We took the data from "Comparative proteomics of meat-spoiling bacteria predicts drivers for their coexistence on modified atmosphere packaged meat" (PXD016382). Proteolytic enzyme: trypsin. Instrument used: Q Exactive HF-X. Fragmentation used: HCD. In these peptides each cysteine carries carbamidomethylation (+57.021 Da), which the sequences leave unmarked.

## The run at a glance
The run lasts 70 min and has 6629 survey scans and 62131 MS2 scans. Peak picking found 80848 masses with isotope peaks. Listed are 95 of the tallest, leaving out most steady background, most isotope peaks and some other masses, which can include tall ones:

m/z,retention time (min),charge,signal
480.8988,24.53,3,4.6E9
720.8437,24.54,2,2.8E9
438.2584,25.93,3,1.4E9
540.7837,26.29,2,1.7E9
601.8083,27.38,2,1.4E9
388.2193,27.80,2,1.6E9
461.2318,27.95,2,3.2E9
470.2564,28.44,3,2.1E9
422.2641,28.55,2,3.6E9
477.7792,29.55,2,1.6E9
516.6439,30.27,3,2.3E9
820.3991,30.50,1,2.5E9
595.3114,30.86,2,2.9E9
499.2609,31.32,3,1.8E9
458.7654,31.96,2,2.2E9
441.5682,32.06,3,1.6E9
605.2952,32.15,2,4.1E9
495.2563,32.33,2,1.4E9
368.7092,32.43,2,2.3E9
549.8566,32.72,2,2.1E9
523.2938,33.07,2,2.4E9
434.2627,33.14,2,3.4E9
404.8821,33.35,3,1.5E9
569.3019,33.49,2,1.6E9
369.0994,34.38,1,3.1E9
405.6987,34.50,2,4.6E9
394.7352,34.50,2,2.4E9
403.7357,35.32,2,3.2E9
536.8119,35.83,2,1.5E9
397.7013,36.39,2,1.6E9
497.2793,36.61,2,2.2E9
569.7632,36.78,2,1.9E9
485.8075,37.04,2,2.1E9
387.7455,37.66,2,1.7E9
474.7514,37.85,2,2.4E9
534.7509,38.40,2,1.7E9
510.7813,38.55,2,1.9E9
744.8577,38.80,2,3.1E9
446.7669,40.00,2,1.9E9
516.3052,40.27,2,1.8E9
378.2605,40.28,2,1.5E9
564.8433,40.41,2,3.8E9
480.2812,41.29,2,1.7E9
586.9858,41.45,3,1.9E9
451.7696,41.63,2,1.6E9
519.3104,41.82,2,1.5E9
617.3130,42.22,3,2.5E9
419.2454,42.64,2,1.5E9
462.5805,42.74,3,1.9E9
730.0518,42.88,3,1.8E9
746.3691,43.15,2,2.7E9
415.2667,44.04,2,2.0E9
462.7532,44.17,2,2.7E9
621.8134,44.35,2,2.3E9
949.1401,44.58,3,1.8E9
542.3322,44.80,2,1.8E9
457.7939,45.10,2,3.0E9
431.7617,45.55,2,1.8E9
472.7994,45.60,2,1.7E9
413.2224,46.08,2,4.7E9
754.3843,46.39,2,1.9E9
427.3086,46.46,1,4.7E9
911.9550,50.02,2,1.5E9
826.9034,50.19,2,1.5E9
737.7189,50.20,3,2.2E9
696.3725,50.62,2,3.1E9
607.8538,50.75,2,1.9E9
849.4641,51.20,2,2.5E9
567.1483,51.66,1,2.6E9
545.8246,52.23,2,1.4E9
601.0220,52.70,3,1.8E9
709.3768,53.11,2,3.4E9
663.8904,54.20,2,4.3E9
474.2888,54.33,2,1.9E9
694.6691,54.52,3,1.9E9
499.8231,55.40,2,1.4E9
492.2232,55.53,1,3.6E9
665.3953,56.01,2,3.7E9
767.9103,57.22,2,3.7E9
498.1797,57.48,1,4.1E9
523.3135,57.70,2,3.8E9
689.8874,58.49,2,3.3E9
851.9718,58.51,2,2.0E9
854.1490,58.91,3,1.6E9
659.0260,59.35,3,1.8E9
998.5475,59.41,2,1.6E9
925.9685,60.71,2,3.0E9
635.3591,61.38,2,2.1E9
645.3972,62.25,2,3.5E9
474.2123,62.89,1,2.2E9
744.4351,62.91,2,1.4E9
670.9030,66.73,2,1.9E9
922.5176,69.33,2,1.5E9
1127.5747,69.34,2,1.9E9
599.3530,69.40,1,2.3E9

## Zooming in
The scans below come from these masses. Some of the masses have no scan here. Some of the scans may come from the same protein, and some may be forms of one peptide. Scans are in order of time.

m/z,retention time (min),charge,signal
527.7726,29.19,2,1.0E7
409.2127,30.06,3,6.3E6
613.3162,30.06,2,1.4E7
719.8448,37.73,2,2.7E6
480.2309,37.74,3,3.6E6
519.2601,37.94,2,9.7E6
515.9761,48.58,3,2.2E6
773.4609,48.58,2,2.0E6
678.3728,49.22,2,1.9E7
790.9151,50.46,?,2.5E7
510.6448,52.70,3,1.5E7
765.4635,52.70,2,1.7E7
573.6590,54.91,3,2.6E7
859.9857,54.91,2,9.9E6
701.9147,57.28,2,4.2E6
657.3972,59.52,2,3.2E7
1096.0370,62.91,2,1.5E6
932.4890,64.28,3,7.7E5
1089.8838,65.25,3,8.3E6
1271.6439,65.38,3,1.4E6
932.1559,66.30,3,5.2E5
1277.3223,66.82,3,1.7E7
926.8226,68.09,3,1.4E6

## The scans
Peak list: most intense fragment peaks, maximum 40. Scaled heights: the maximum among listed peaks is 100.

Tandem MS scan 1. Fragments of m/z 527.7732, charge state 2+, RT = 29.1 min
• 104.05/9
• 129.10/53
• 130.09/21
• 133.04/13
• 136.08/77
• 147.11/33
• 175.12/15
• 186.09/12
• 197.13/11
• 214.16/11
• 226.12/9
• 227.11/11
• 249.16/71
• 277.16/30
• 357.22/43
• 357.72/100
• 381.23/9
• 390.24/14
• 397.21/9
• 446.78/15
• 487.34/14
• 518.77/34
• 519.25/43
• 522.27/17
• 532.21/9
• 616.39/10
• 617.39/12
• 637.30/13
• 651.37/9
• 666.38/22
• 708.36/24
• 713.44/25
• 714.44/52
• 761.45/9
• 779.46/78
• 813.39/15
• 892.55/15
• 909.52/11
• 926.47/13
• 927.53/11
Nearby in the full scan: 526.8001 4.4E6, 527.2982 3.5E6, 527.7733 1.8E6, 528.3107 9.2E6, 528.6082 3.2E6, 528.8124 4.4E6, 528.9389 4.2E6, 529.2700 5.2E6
Best hit: QLMDKYEK
How sure: 90%
Fragment matches:
- immonium Y, 136.08
- precursor-NH3++, 519.25
- precursor-H2O++, 518.77
- y1, 147.11
- y1-NH3, 130.09
- y6, 813.39
- y7, 926.47
- a2, 214.16
- immonium M, 104.05

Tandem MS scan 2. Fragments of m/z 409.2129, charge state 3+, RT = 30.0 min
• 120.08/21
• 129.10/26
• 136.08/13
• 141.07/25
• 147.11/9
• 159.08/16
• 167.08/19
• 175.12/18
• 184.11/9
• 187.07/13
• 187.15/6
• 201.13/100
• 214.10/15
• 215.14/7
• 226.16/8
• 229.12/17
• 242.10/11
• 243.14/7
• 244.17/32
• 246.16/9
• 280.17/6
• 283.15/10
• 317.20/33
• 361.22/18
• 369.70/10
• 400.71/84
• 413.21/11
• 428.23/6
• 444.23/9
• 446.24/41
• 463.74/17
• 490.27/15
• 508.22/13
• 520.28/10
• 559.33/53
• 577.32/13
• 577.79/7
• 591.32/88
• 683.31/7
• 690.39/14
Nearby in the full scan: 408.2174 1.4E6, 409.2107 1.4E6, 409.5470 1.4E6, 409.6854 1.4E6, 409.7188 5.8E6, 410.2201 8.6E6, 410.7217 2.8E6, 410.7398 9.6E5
Best hit: ADLTSHEEVPK
How sure: 90%
Fragment matches:
- y2, 244.17
- y1-H2O, 129.10
- y8++, 463.74
- a2, 159.08
- b2, 187.07
- y7++, 413.21
- y6++, 369.70
- y9++, 520.28
- y1, 147.11
- y2-H2O, 226.16
- y10++, 577.79

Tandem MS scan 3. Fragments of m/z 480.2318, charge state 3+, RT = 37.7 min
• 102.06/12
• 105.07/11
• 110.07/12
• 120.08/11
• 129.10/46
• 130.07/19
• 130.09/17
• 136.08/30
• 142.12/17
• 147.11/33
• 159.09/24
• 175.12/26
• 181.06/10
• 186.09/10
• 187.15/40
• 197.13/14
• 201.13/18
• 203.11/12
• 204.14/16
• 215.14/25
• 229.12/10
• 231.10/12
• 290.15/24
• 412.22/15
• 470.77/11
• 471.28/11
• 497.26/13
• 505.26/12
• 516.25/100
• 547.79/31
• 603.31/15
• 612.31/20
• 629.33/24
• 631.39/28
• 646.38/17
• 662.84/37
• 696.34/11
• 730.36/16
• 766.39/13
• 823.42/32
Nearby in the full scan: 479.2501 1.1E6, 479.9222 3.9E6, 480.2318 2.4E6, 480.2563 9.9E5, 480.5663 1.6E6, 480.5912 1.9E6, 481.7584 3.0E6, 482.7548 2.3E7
Best hit: ENWDATFKQDGK
How sure: 90%
Fragment matches:
- y1-H2O, 129.10
- y1, 147.11
- immonium W, 159.09
- y1-NH3, 130.09
- y2, 204.14
- y7++, 412.22
- y9++, 505.26
- a1, 102.06
- immonium F, 120.08
Probably mixed in: ITETGLGHIPEDR (3+, m/z 479.92): y1 175.12, b2 215.14, y2 290.15, y4 516.25, y5 629.33, y6 766.39, y7 823.42

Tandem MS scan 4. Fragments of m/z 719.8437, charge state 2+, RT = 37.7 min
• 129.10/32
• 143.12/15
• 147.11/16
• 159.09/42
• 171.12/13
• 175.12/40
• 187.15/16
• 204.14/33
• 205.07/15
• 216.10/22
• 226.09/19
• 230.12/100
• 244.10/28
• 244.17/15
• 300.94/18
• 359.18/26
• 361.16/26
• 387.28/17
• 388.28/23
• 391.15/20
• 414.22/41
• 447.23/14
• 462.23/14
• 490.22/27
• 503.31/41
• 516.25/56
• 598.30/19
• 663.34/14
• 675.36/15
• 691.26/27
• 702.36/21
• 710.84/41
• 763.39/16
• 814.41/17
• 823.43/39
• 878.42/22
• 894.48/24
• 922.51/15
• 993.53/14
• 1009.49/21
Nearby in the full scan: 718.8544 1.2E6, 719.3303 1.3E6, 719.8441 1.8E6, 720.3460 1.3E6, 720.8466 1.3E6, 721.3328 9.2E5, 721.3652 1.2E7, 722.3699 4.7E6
Best hit: ENWDATFKQDGK
How sure: 99%
Fragment matches:
- immonium W, 159.09
- precursor-H2O++, 710.84
- y7, 823.43
- y2, 204.14
- y1-H2O, 129.10
- b2, 244.10
- y8, 894.48
- a2, 216.10
- y9, 1009.49
- y10++, 598.30
- b2-H2O, 226.09
- y1, 147.11
- y4, 447.23

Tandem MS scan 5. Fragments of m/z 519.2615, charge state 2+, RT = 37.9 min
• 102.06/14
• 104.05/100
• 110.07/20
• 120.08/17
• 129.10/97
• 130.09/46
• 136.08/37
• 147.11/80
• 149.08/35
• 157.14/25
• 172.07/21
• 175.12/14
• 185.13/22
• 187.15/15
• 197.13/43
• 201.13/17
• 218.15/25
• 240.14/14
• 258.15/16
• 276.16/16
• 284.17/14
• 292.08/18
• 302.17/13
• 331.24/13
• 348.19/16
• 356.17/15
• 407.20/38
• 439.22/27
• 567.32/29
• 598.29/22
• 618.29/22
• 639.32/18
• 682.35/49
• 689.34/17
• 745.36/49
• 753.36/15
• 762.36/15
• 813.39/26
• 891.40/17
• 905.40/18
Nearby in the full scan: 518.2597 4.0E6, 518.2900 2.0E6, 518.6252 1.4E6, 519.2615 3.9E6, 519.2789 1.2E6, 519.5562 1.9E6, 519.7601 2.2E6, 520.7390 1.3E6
Best hit: [-17.0265]-QLMDKYEK
How sure: 99%
Fragment matches:
- immonium M, 104.05
- y1-H2O, 129.10
- y1, 147.11
- y5, 682.35
- y1-NH3, 130.09
- a2, 197.13
- y6++, 407.20
- immonium Y, 136.08
- y4, 567.32
- y3, 439.22
- y6, 813.39
- b7, 891.40
- y2-H2O, 258.15
- y2, 276.16
- b3, 356.17
- b6, 762.36
- y4++, 284.17
- immonium E, 102.06

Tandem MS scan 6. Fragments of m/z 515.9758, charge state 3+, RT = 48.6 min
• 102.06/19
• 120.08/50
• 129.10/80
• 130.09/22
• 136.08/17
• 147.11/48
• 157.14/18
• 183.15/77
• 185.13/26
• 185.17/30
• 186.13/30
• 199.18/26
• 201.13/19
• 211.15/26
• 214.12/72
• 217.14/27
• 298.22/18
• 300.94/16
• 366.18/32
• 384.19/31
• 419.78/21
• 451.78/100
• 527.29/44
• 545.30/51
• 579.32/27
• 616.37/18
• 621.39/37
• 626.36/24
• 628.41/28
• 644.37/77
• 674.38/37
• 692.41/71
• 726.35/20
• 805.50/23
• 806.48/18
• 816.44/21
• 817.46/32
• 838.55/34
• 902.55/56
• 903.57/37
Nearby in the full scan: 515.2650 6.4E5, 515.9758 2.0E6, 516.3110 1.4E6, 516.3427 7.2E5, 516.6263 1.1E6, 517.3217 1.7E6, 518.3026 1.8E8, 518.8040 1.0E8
Best hit: KVSETVPIIM[+15.9949]LTAK
How sure: 90%
Fragment matches:
- y8++, 451.78
- y1-H2O, 129.10
- b6, 644.37
- y6, 692.41
- y8, 902.55
- b5, 545.30
- y1, 147.11
- b5-H2O, 527.29
- y8-CH4SO, 838.55
- y6-CH4SO, 628.41
- y5, 579.32
- b2-NH3, 211.15
- b6-H2O, 626.36
- y7, 805.50
- y1-NH3, 130.09
- y8-CH4SO++, 419.78
- immonium E, 102.06
- y2-NH3, 201.13
- a6, 616.37

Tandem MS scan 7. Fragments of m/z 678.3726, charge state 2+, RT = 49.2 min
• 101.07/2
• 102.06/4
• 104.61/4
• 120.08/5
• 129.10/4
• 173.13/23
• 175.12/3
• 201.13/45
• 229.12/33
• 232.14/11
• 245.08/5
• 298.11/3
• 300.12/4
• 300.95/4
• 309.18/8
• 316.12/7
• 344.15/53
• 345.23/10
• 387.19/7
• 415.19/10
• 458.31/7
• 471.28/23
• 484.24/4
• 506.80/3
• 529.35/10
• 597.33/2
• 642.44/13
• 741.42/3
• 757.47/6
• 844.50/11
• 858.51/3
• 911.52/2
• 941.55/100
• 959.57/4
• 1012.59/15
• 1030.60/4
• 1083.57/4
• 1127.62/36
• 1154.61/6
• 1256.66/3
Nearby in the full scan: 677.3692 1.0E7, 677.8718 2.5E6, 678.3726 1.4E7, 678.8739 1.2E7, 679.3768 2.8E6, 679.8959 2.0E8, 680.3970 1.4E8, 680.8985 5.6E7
Best hit: VEDAPSDLAIIGR
How sure: 99%
Fragment matches:
- y9, 941.55
- b3, 344.15
- a2, 201.13
- y11, 1127.62
- b2, 229.12
- y9++, 471.28
- y10, 1012.59
- y6, 642.44
- y8, 844.50
- y2, 232.14
- y3, 345.23
- b4, 415.19
- y5, 529.35
- a4, 387.19
- EDA internal, 316.12
- y4, 458.31
- y7, 757.47
- ED internal, 245.08
- PSDLA internal, 484.24
- PSD internal, 300.12
- immonium E, 102.06
- y12, 1256.66
- y1, 175.12
- EDA-H2O internal, 298.11
- y10++, 506.80
- PSDLAI internal, 597.33

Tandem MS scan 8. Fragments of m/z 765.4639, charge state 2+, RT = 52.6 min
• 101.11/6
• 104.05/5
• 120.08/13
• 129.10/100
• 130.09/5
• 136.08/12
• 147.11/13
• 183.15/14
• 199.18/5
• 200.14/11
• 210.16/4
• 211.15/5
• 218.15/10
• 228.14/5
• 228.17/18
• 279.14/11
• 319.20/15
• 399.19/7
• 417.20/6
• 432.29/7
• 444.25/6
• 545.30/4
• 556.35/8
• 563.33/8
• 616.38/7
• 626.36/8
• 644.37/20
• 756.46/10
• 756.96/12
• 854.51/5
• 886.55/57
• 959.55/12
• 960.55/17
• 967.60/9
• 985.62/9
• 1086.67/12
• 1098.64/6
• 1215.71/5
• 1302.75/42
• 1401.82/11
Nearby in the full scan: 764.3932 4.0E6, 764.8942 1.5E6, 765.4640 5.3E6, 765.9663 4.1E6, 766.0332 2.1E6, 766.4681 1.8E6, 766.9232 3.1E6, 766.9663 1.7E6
Against scan 6, this peptide measures about 15.99 Da lighter. Recurring here: scan 6's b5, b6 and y1. Shifted by that mass: that scan's y5 to 563.33, y8 to 886.55.
Best hit: KVSETVPIIMLTAK
How sure: 99%
Fragment matches:
- y1-H2O, 129.10
- y8, 886.55
- y12, 1302.75
- b6, 644.37
- b2, 228.17
- y3, 319.20
- y1, 147.11
- y10, 1086.67
- precursor-NH3++, 756.96
- y2-H2O, 200.14
- y13, 1401.82
- y2, 218.15
- precursor-H2O++, 756.46
- y9, 985.62
- b9, 967.60
- b6-H2O, 626.36
- y5, 563.33
- y4, 432.29
- a6, 616.38
- VSET internal, 417.20
- b10, 1098.64
- a1, 101.11
- b4, 444.25
- b8, 854.51
- immonium M, 104.05
- b2-NH3, 211.15
- y11, 1215.71
- y1-NH3, 130.09
- b2-H2O, 210.16
- b5, 545.30

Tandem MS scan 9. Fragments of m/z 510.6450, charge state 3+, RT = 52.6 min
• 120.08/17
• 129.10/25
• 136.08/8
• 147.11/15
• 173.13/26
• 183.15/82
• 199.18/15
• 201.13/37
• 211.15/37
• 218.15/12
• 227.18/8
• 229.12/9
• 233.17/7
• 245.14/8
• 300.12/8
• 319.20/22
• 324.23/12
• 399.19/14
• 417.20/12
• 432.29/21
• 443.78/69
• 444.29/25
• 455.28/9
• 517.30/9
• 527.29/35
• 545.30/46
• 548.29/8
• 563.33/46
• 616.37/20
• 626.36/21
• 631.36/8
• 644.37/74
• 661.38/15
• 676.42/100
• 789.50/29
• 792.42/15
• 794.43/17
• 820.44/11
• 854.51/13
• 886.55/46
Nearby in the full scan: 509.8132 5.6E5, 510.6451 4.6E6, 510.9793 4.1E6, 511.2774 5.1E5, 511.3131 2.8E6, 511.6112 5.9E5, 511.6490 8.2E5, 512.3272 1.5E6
Same neutral mass as scan 8, in a different charge state and at about the same time. Recurring here: scan 8's b6, b8, y1, y2, y3, y4, y5 and y8.
Best hit: KVSETVPIIMLTAK
How sure: 99%
Fragment matches:
- y6, 676.42
- b6, 644.37
- y8++, 443.78
- y5, 563.33
- y8, 886.55
- b5, 545.30
- y2-NH3, 201.13
- b2-NH3, 211.15
- b5-H2O, 527.29
- y7, 789.50
- y1-H2O, 129.10
- y3, 319.20
- y4, 432.29
- b6-H2O, 626.36
- a6, 616.37
- y1, 147.11
- II-CO internal, 199.18
- b8, 854.51
- VSET internal, 417.20
- y2, 218.15
- PII internal, 324.23
- PIIM internal, 455.28
- a5, 517.30
- IM internal, 245.14
- II internal, 227.18

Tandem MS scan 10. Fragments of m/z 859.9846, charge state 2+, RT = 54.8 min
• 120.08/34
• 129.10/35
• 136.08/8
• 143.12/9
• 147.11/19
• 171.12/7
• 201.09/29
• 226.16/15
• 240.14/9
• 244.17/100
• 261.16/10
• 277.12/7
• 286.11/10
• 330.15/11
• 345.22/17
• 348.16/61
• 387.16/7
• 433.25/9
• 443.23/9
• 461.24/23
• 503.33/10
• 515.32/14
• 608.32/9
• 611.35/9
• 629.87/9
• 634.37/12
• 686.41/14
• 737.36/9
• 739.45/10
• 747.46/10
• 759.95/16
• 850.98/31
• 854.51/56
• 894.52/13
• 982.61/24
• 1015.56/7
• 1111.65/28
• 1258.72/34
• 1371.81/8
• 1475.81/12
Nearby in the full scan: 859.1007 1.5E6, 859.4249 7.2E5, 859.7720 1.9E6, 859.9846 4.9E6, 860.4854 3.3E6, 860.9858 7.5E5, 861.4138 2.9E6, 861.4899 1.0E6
Best hit: EAFLFEKPIEGLTPK
How sure: 99%
Fragment matches:
- y2, 244.17
- b3, 348.16
- y8, 854.51
- y1-H2O, 129.10
- immonium F, 120.08
- y11, 1258.72
- precursor-H2O++, 850.98
- b2, 201.09
- y10, 1111.65
- y9, 982.61
- b4, 461.24
- y1, 147.11
- y3, 345.22
- y13++, 759.95
- y2-H2O, 226.16
- y5, 515.32
- y12++, 686.41
- b13, 1475.81
- b3-H2O, 330.15
- FL internal, 261.16
- y7-H2O, 739.45
- b6, 737.36
- y11++, 629.87
- b4-H2O, 443.23
- a4, 433.25
- GL-CO internal, 143.12
- PIEGLT internal, 611.35
- b5, 608.32
- y12, 1371.81
- GL internal, 171.12
- FE internal, 277.12

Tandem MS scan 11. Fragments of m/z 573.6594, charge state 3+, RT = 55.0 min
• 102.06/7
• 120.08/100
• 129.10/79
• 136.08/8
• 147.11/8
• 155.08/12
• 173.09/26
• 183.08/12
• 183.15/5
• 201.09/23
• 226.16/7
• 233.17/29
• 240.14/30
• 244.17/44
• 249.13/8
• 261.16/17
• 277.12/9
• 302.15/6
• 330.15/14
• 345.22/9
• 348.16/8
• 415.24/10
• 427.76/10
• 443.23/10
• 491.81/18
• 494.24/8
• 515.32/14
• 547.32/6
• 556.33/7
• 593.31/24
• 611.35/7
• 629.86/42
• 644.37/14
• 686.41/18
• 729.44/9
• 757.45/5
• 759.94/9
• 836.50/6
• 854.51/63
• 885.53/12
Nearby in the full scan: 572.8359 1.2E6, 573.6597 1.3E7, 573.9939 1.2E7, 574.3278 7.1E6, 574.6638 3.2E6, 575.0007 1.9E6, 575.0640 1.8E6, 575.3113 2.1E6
Same neutral mass as scan 10, at another charge and at about the same time. Shared peaks include scan 10's y1, y2, y3, y5, y8, y11++, y12++ and y13++.
Best hit: EAFLFEKPIEGLTPK
How sure: 99%
Fragment matches:
- immonium F, 120.08
- y1-H2O, 129.10
- y8, 854.51
- y2, 244.17
- y11++, 629.86
- FL-CO internal, 233.17
- a2, 173.09
- b2, 201.09
- y12++, 686.41
- y9++, 491.81
- FL internal, 261.16
- b3-H2O, 330.15
- y5, 515.32
- y6, 644.37
- b2-H2O, 183.08
- y8++, 427.76
- b4-H2O, 443.23
- y3, 345.22
- y13++, 759.94
- FE internal, 277.12
- FE-CO internal, 249.13
- b3, 348.16
- y1, 147.11
- a1, 102.06
- PIEGLT internal, 611.35
- y2-H2O, 226.16
- y10++, 556.33
- y10-H2O++, 547.32
- y8-H2O, 836.50
- y7, 757.45

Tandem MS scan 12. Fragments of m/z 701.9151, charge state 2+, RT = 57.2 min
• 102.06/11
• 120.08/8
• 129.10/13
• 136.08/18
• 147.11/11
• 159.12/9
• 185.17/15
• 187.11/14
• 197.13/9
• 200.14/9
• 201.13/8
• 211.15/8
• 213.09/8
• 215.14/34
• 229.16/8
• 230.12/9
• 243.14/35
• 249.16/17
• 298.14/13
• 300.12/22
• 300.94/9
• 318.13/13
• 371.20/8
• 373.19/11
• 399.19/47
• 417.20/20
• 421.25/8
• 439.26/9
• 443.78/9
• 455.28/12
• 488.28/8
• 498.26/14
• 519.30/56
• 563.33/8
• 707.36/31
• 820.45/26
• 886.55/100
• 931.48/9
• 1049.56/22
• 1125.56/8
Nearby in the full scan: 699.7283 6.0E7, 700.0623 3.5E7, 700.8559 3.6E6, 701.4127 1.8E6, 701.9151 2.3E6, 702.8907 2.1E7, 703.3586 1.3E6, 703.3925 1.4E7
Best hit: VSETVPIIMLTAK via the M+1 peak
How sure: 90%
Fragment matches:
- y8, 886.55
- b4-H2O, 399.19
- SET-H2O internal, 300.12
- b4, 417.20
- b2, 187.11
- b5-H2O, 498.26
- y1-H2O, 129.10
- SET internal, 318.13
- b3-H2O, 298.14
- PIIM internal, 455.28
- y1, 147.11
- immonium E, 102.06
- y2-H2O, 200.14
- a2, 159.12
- y8++, 443.78
- y5, 563.33
- y2-NH3, 201.13

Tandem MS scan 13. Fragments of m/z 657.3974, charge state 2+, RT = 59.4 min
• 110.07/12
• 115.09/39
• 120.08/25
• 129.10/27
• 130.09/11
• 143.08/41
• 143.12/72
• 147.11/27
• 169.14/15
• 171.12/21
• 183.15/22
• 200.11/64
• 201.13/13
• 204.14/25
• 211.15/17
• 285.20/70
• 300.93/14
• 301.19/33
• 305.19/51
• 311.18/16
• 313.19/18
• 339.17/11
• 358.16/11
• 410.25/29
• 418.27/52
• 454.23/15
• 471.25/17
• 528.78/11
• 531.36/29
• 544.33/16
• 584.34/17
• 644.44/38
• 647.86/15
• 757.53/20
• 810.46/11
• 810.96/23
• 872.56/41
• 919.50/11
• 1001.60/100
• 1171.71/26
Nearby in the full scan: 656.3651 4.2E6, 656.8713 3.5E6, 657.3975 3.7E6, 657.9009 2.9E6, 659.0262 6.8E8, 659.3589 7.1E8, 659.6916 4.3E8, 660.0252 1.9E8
Best hit: AAGIEDILIITGK
How sure: 99%
Fragment matches:
- y9, 1001.60
- GI-CO internal, 143.12
- a4, 285.20
- b3, 200.11
- y4, 418.27
- y3, 305.19
- b2, 143.08
- y8, 872.56
- a2, 115.09
- y6, 644.44
- y5, 531.36
- y1-H2O, 129.10
- y1, 147.11
- y11, 1171.71
- y2, 204.14
- GI internal, 171.12
- y7, 757.53
- b4, 313.19
- IEDI internal, 471.25
- IED internal, 358.16
- y1-NH3, 130.09

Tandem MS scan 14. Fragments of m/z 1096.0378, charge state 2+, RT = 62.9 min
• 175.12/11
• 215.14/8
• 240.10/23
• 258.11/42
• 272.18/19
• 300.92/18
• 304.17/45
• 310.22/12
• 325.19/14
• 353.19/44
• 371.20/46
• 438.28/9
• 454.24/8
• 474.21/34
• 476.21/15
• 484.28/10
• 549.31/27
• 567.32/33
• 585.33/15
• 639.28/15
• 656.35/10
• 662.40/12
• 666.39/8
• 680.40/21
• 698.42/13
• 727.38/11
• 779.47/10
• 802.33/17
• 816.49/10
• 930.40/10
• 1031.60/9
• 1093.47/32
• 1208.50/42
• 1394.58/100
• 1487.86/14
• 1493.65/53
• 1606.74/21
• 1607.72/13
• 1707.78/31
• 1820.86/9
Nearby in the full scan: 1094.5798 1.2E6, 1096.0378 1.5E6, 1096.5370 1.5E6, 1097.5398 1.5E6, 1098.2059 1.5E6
Best hit: EQLLTLVWDYQYYGDER
How sure: 85%
Lower-ranked matches: EQLLTIVWDYQYYGDER 10%
Fragment matches (best match):
- y10, 1394.58
- y11, 1493.65
- b3, 371.20
- y2, 304.17
- b3-H2O, 353.19
- b2, 258.11
- y9, 1208.50
- b5-H2O, 567.32
- y8, 1093.47
- y13, 1707.78
- b2-H2O, 240.10
- y12, 1606.74
- b6-H2O, 680.40
- b5, 585.33
- y4, 476.21
- y5, 639.28
- b6, 698.42
- y1, 175.12
- y7, 930.40
- b7-H2O, 779.47
- b4, 484.28
- y14, 1820.86
- LT internal, 215.14

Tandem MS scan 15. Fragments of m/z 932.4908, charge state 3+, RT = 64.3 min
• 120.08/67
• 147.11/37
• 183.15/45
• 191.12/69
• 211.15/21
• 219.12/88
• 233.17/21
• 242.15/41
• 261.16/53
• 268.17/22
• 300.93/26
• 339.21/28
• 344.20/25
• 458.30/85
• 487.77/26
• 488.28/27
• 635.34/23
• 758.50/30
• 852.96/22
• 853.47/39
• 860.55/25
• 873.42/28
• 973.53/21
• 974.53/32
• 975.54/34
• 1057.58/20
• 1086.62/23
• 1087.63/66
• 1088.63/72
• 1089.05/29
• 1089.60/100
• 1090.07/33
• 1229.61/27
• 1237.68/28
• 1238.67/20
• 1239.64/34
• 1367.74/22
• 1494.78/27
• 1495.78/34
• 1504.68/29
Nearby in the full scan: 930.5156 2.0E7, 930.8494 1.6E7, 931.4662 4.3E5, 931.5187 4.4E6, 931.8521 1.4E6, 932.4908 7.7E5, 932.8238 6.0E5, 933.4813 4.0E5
Best hit: AFVGNEPFVVMLGDDLM[+15.9949]EDKIPLTK via the M+1 peak
How sure: 15%
Lower-ranked matches: AFVGNEPFVVM[+15.9949]LGDDLMEDKIPLTK via the M+1 peak 10%; something else 75%
Fragment matches (best match):
- b2, 219.12
- y4, 458.30
- a2, 191.12
- immonium F, 120.08
- y1, 147.11
- y19++, 1089.05
- VML internal, 344.20

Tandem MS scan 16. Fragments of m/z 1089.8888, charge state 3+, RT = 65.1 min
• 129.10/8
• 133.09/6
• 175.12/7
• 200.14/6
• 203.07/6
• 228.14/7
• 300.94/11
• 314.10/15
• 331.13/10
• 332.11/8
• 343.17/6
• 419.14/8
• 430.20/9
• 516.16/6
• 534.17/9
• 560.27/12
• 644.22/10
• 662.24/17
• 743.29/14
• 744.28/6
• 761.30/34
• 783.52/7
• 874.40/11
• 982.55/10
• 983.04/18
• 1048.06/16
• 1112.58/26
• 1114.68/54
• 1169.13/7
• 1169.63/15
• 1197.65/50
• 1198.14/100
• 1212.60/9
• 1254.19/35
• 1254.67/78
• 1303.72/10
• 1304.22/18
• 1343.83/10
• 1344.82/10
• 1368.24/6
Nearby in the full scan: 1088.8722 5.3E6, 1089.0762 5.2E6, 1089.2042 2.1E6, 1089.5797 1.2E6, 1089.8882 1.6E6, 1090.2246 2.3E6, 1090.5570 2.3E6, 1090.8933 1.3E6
Best hit: DSESDQVIGLEMGADDYVTKPFSPLTLIAR
How sure: 90%
Fragment matches:
- y10, 1114.68
- y22++, 1197.65
- y23++, 1254.19
- b7, 761.30
- y20++, 1112.58
- y24++ iso1, 1304.22
- b6, 662.24
- y19++, 1048.06
- y21++ iso1, 1169.63
- b3-H2O, 314.10
- b7-H2O, 743.29
- b8, 874.40
- y24++, 1303.72
- b6-H2O, 644.22
- y12 iso1, 1344.82
- SDQ internal, 331.13
- y12, 1343.83
- b5, 534.17
- SDQV internal, 430.20
- b3, 332.11
- b4, 419.14
- QV internal, 228.14
- y7, 783.52
- y21++, 1169.13
- y1, 175.12
- b7-NH3, 744.28
- b2, 203.07
- QV-CO internal, 200.14
- DQV internal, 343.17
- b5-H2O, 516.16

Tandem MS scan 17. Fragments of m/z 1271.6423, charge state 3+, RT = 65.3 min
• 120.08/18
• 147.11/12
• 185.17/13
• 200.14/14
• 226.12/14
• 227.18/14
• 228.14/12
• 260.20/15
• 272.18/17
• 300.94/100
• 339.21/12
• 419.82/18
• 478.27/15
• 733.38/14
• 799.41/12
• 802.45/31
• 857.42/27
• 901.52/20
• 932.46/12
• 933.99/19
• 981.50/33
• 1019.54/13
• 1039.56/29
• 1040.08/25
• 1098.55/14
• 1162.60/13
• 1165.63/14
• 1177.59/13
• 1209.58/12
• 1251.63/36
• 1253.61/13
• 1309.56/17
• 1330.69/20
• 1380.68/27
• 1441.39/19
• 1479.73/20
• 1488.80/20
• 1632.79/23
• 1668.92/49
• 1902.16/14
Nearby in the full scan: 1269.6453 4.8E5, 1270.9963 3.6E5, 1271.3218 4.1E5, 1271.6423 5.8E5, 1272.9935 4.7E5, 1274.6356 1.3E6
Best hit: not identified

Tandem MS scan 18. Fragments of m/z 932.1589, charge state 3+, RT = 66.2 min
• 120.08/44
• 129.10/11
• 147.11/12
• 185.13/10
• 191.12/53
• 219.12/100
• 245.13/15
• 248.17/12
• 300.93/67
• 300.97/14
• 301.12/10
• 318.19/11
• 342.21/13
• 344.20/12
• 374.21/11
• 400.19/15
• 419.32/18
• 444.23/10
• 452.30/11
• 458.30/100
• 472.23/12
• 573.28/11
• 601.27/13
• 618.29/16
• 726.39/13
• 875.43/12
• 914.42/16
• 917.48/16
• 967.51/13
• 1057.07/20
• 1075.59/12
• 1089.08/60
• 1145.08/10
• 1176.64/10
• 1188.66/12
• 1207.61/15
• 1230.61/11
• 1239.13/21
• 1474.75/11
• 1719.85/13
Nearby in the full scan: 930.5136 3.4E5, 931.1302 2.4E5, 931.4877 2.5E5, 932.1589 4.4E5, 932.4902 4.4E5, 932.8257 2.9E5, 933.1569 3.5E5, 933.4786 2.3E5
Best hit: AFVGNEPFVVM[+15.9949]LGDDLMEDKIPLTK
How sure: 35%
Lower-ranked matches: AFVGNEPFVVMLGDDLM[+15.9949]EDKIPLTK 5%; something else 60%
Fragment matches (best match):
- b2, 219.12
- y4, 458.30
- y19++, 1089.08
- a2, 191.12
- immonium F, 120.08
- y22++, 1239.13
- y16++, 917.48
- b6, 618.29
- PF internal, 245.13
- b11, 1207.61
- VGNE internal, 400.19
- b6-NH3, 601.27
- y1, 147.11
- y2, 248.17
- PFV internal, 344.20
- b5-NH3, 472.23
- b3, 318.19
- y1-H2O, 129.10
- GNE internal, 301.12

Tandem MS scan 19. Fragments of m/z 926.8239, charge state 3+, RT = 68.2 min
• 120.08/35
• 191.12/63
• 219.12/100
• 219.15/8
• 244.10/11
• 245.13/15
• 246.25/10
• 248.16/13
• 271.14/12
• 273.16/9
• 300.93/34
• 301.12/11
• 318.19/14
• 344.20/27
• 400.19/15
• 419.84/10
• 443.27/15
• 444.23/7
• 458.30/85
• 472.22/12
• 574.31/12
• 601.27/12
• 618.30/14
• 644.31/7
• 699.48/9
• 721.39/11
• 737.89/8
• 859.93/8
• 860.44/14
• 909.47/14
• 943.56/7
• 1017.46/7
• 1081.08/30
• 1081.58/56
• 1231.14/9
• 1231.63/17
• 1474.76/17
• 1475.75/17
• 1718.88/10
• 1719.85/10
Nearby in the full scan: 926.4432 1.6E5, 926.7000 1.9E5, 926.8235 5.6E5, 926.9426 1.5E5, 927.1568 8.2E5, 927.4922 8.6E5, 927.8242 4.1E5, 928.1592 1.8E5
Best hit: AFVGNEPFVVMLGDDLMEDKIPLTK
How sure: 90%
Fragment matches:
- b2, 219.12
- y4, 458.30
- a2, 191.12
- y19++ iso1, 1081.58
- immonium F, 120.08
- y19++, 1081.08
- PFV internal, 344.20
- y13 iso1, 1475.75
- y13, 1474.76
- PFVV internal, 443.27
- PF internal, 245.13
- VGNE internal, 400.19
- b6, 618.30
- b3, 318.19
- y16++, 909.47
- y2, 248.16
- b6-NH3, 601.27
- PFVVM internal, 574.31
- VGN internal, 271.14
- b5-NH3, 472.22
- NE internal, 244.10
- GNE internal, 301.12
- y15, 1718.88
- y22++, 1231.14
- y6, 699.48
- y13++, 737.89
- y8, 943.56

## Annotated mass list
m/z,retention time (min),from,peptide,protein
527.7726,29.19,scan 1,QLMDKYEK,galU
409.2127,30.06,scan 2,ADLTSHEEVPK,Response regulator transcription factor (A0AAW9K1J1)
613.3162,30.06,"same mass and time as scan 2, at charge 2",ADLTSHEEVPK,Response regulator transcription factor (A0AAW9K1J1)
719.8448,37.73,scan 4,ENWDATFKQDGK,Response regulator transcription factor (A0AAW9K1J1)
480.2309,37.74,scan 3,ENWDATFKQDGK,Response regulator transcription factor (A0AAW9K1J1)
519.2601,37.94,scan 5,[-17.0265]-QLMDKYEK,galU
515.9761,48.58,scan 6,KVSETVPIIM[+15.9949]LTAK,Response regulator transcription factor (A0AAW9K1J1)
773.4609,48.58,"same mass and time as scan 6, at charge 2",KVSETVPIIM[+15.9949]LTAK,Response regulator transcription factor (A0AAW9K1J1)
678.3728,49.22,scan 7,VEDAPSDLAIIGR,galU
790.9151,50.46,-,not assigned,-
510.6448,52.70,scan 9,KVSETVPIIMLTAK,Response regulator transcription factor (A0AAW9K1J1)
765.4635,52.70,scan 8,KVSETVPIIMLTAK,Response regulator transcription factor (A0AAW9K1J1)
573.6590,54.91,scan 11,EAFLFEKPIEGLTPK,Response regulator transcription factor (A0AAW9K1J1)
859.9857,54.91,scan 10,EAFLFEKPIEGLTPK,Response regulator transcription factor (A0AAW9K1J1)
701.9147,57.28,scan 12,VSETVPIIMLTAK via the M+1 peak,Response regulator transcription factor (A0AAW9K1J1)
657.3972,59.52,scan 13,AAGIEDILIITGK,galU
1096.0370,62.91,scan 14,EQLLTLVWDYQYYGDER,Response regulator transcription factor (A0AAW9K1J1)
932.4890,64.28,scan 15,AFVGNEPFVVMLGDDLM[+15.9949]EDKIPLTK via the M+1 peak (only a guess),"galU, if the peptide is right"
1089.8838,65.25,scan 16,DSESDQVIGLEMGADDYVTKPFSPLTLIAR,Response regulator transcription factor (A0AAW9K1J1)
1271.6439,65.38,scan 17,not assigned,-
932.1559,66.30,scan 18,AFVGNEPFVVM[+15.9949]LGDDLMEDKIPLTK (only a guess),"galU, if the peptide is right"
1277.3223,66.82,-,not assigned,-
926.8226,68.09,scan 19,AFVGNEPFVVMLGDDLMEDKIPLTK,galU

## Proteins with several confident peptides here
- Scans 1, 5, 7, 13 and 19: 4 peptides of UTP--glucose-1-phosphate uridylyltransferase (galU, A0AAW9JYQ2). These scans cover residues 47-59, 118-150 and 194-206 of its 291 residues. Scans 15 and 18 may belong here too.
- Scans 2, 3, 4, 6, 8, 9, 10, 11, 12, 14 and 16: 7 peptides of Response regulator transcription factor (RAK27_01165, A0AAW9K1J1). These scans cover residues 23-34, 70-113, 121-131, 153-167 and 186-202 of its 239 residues.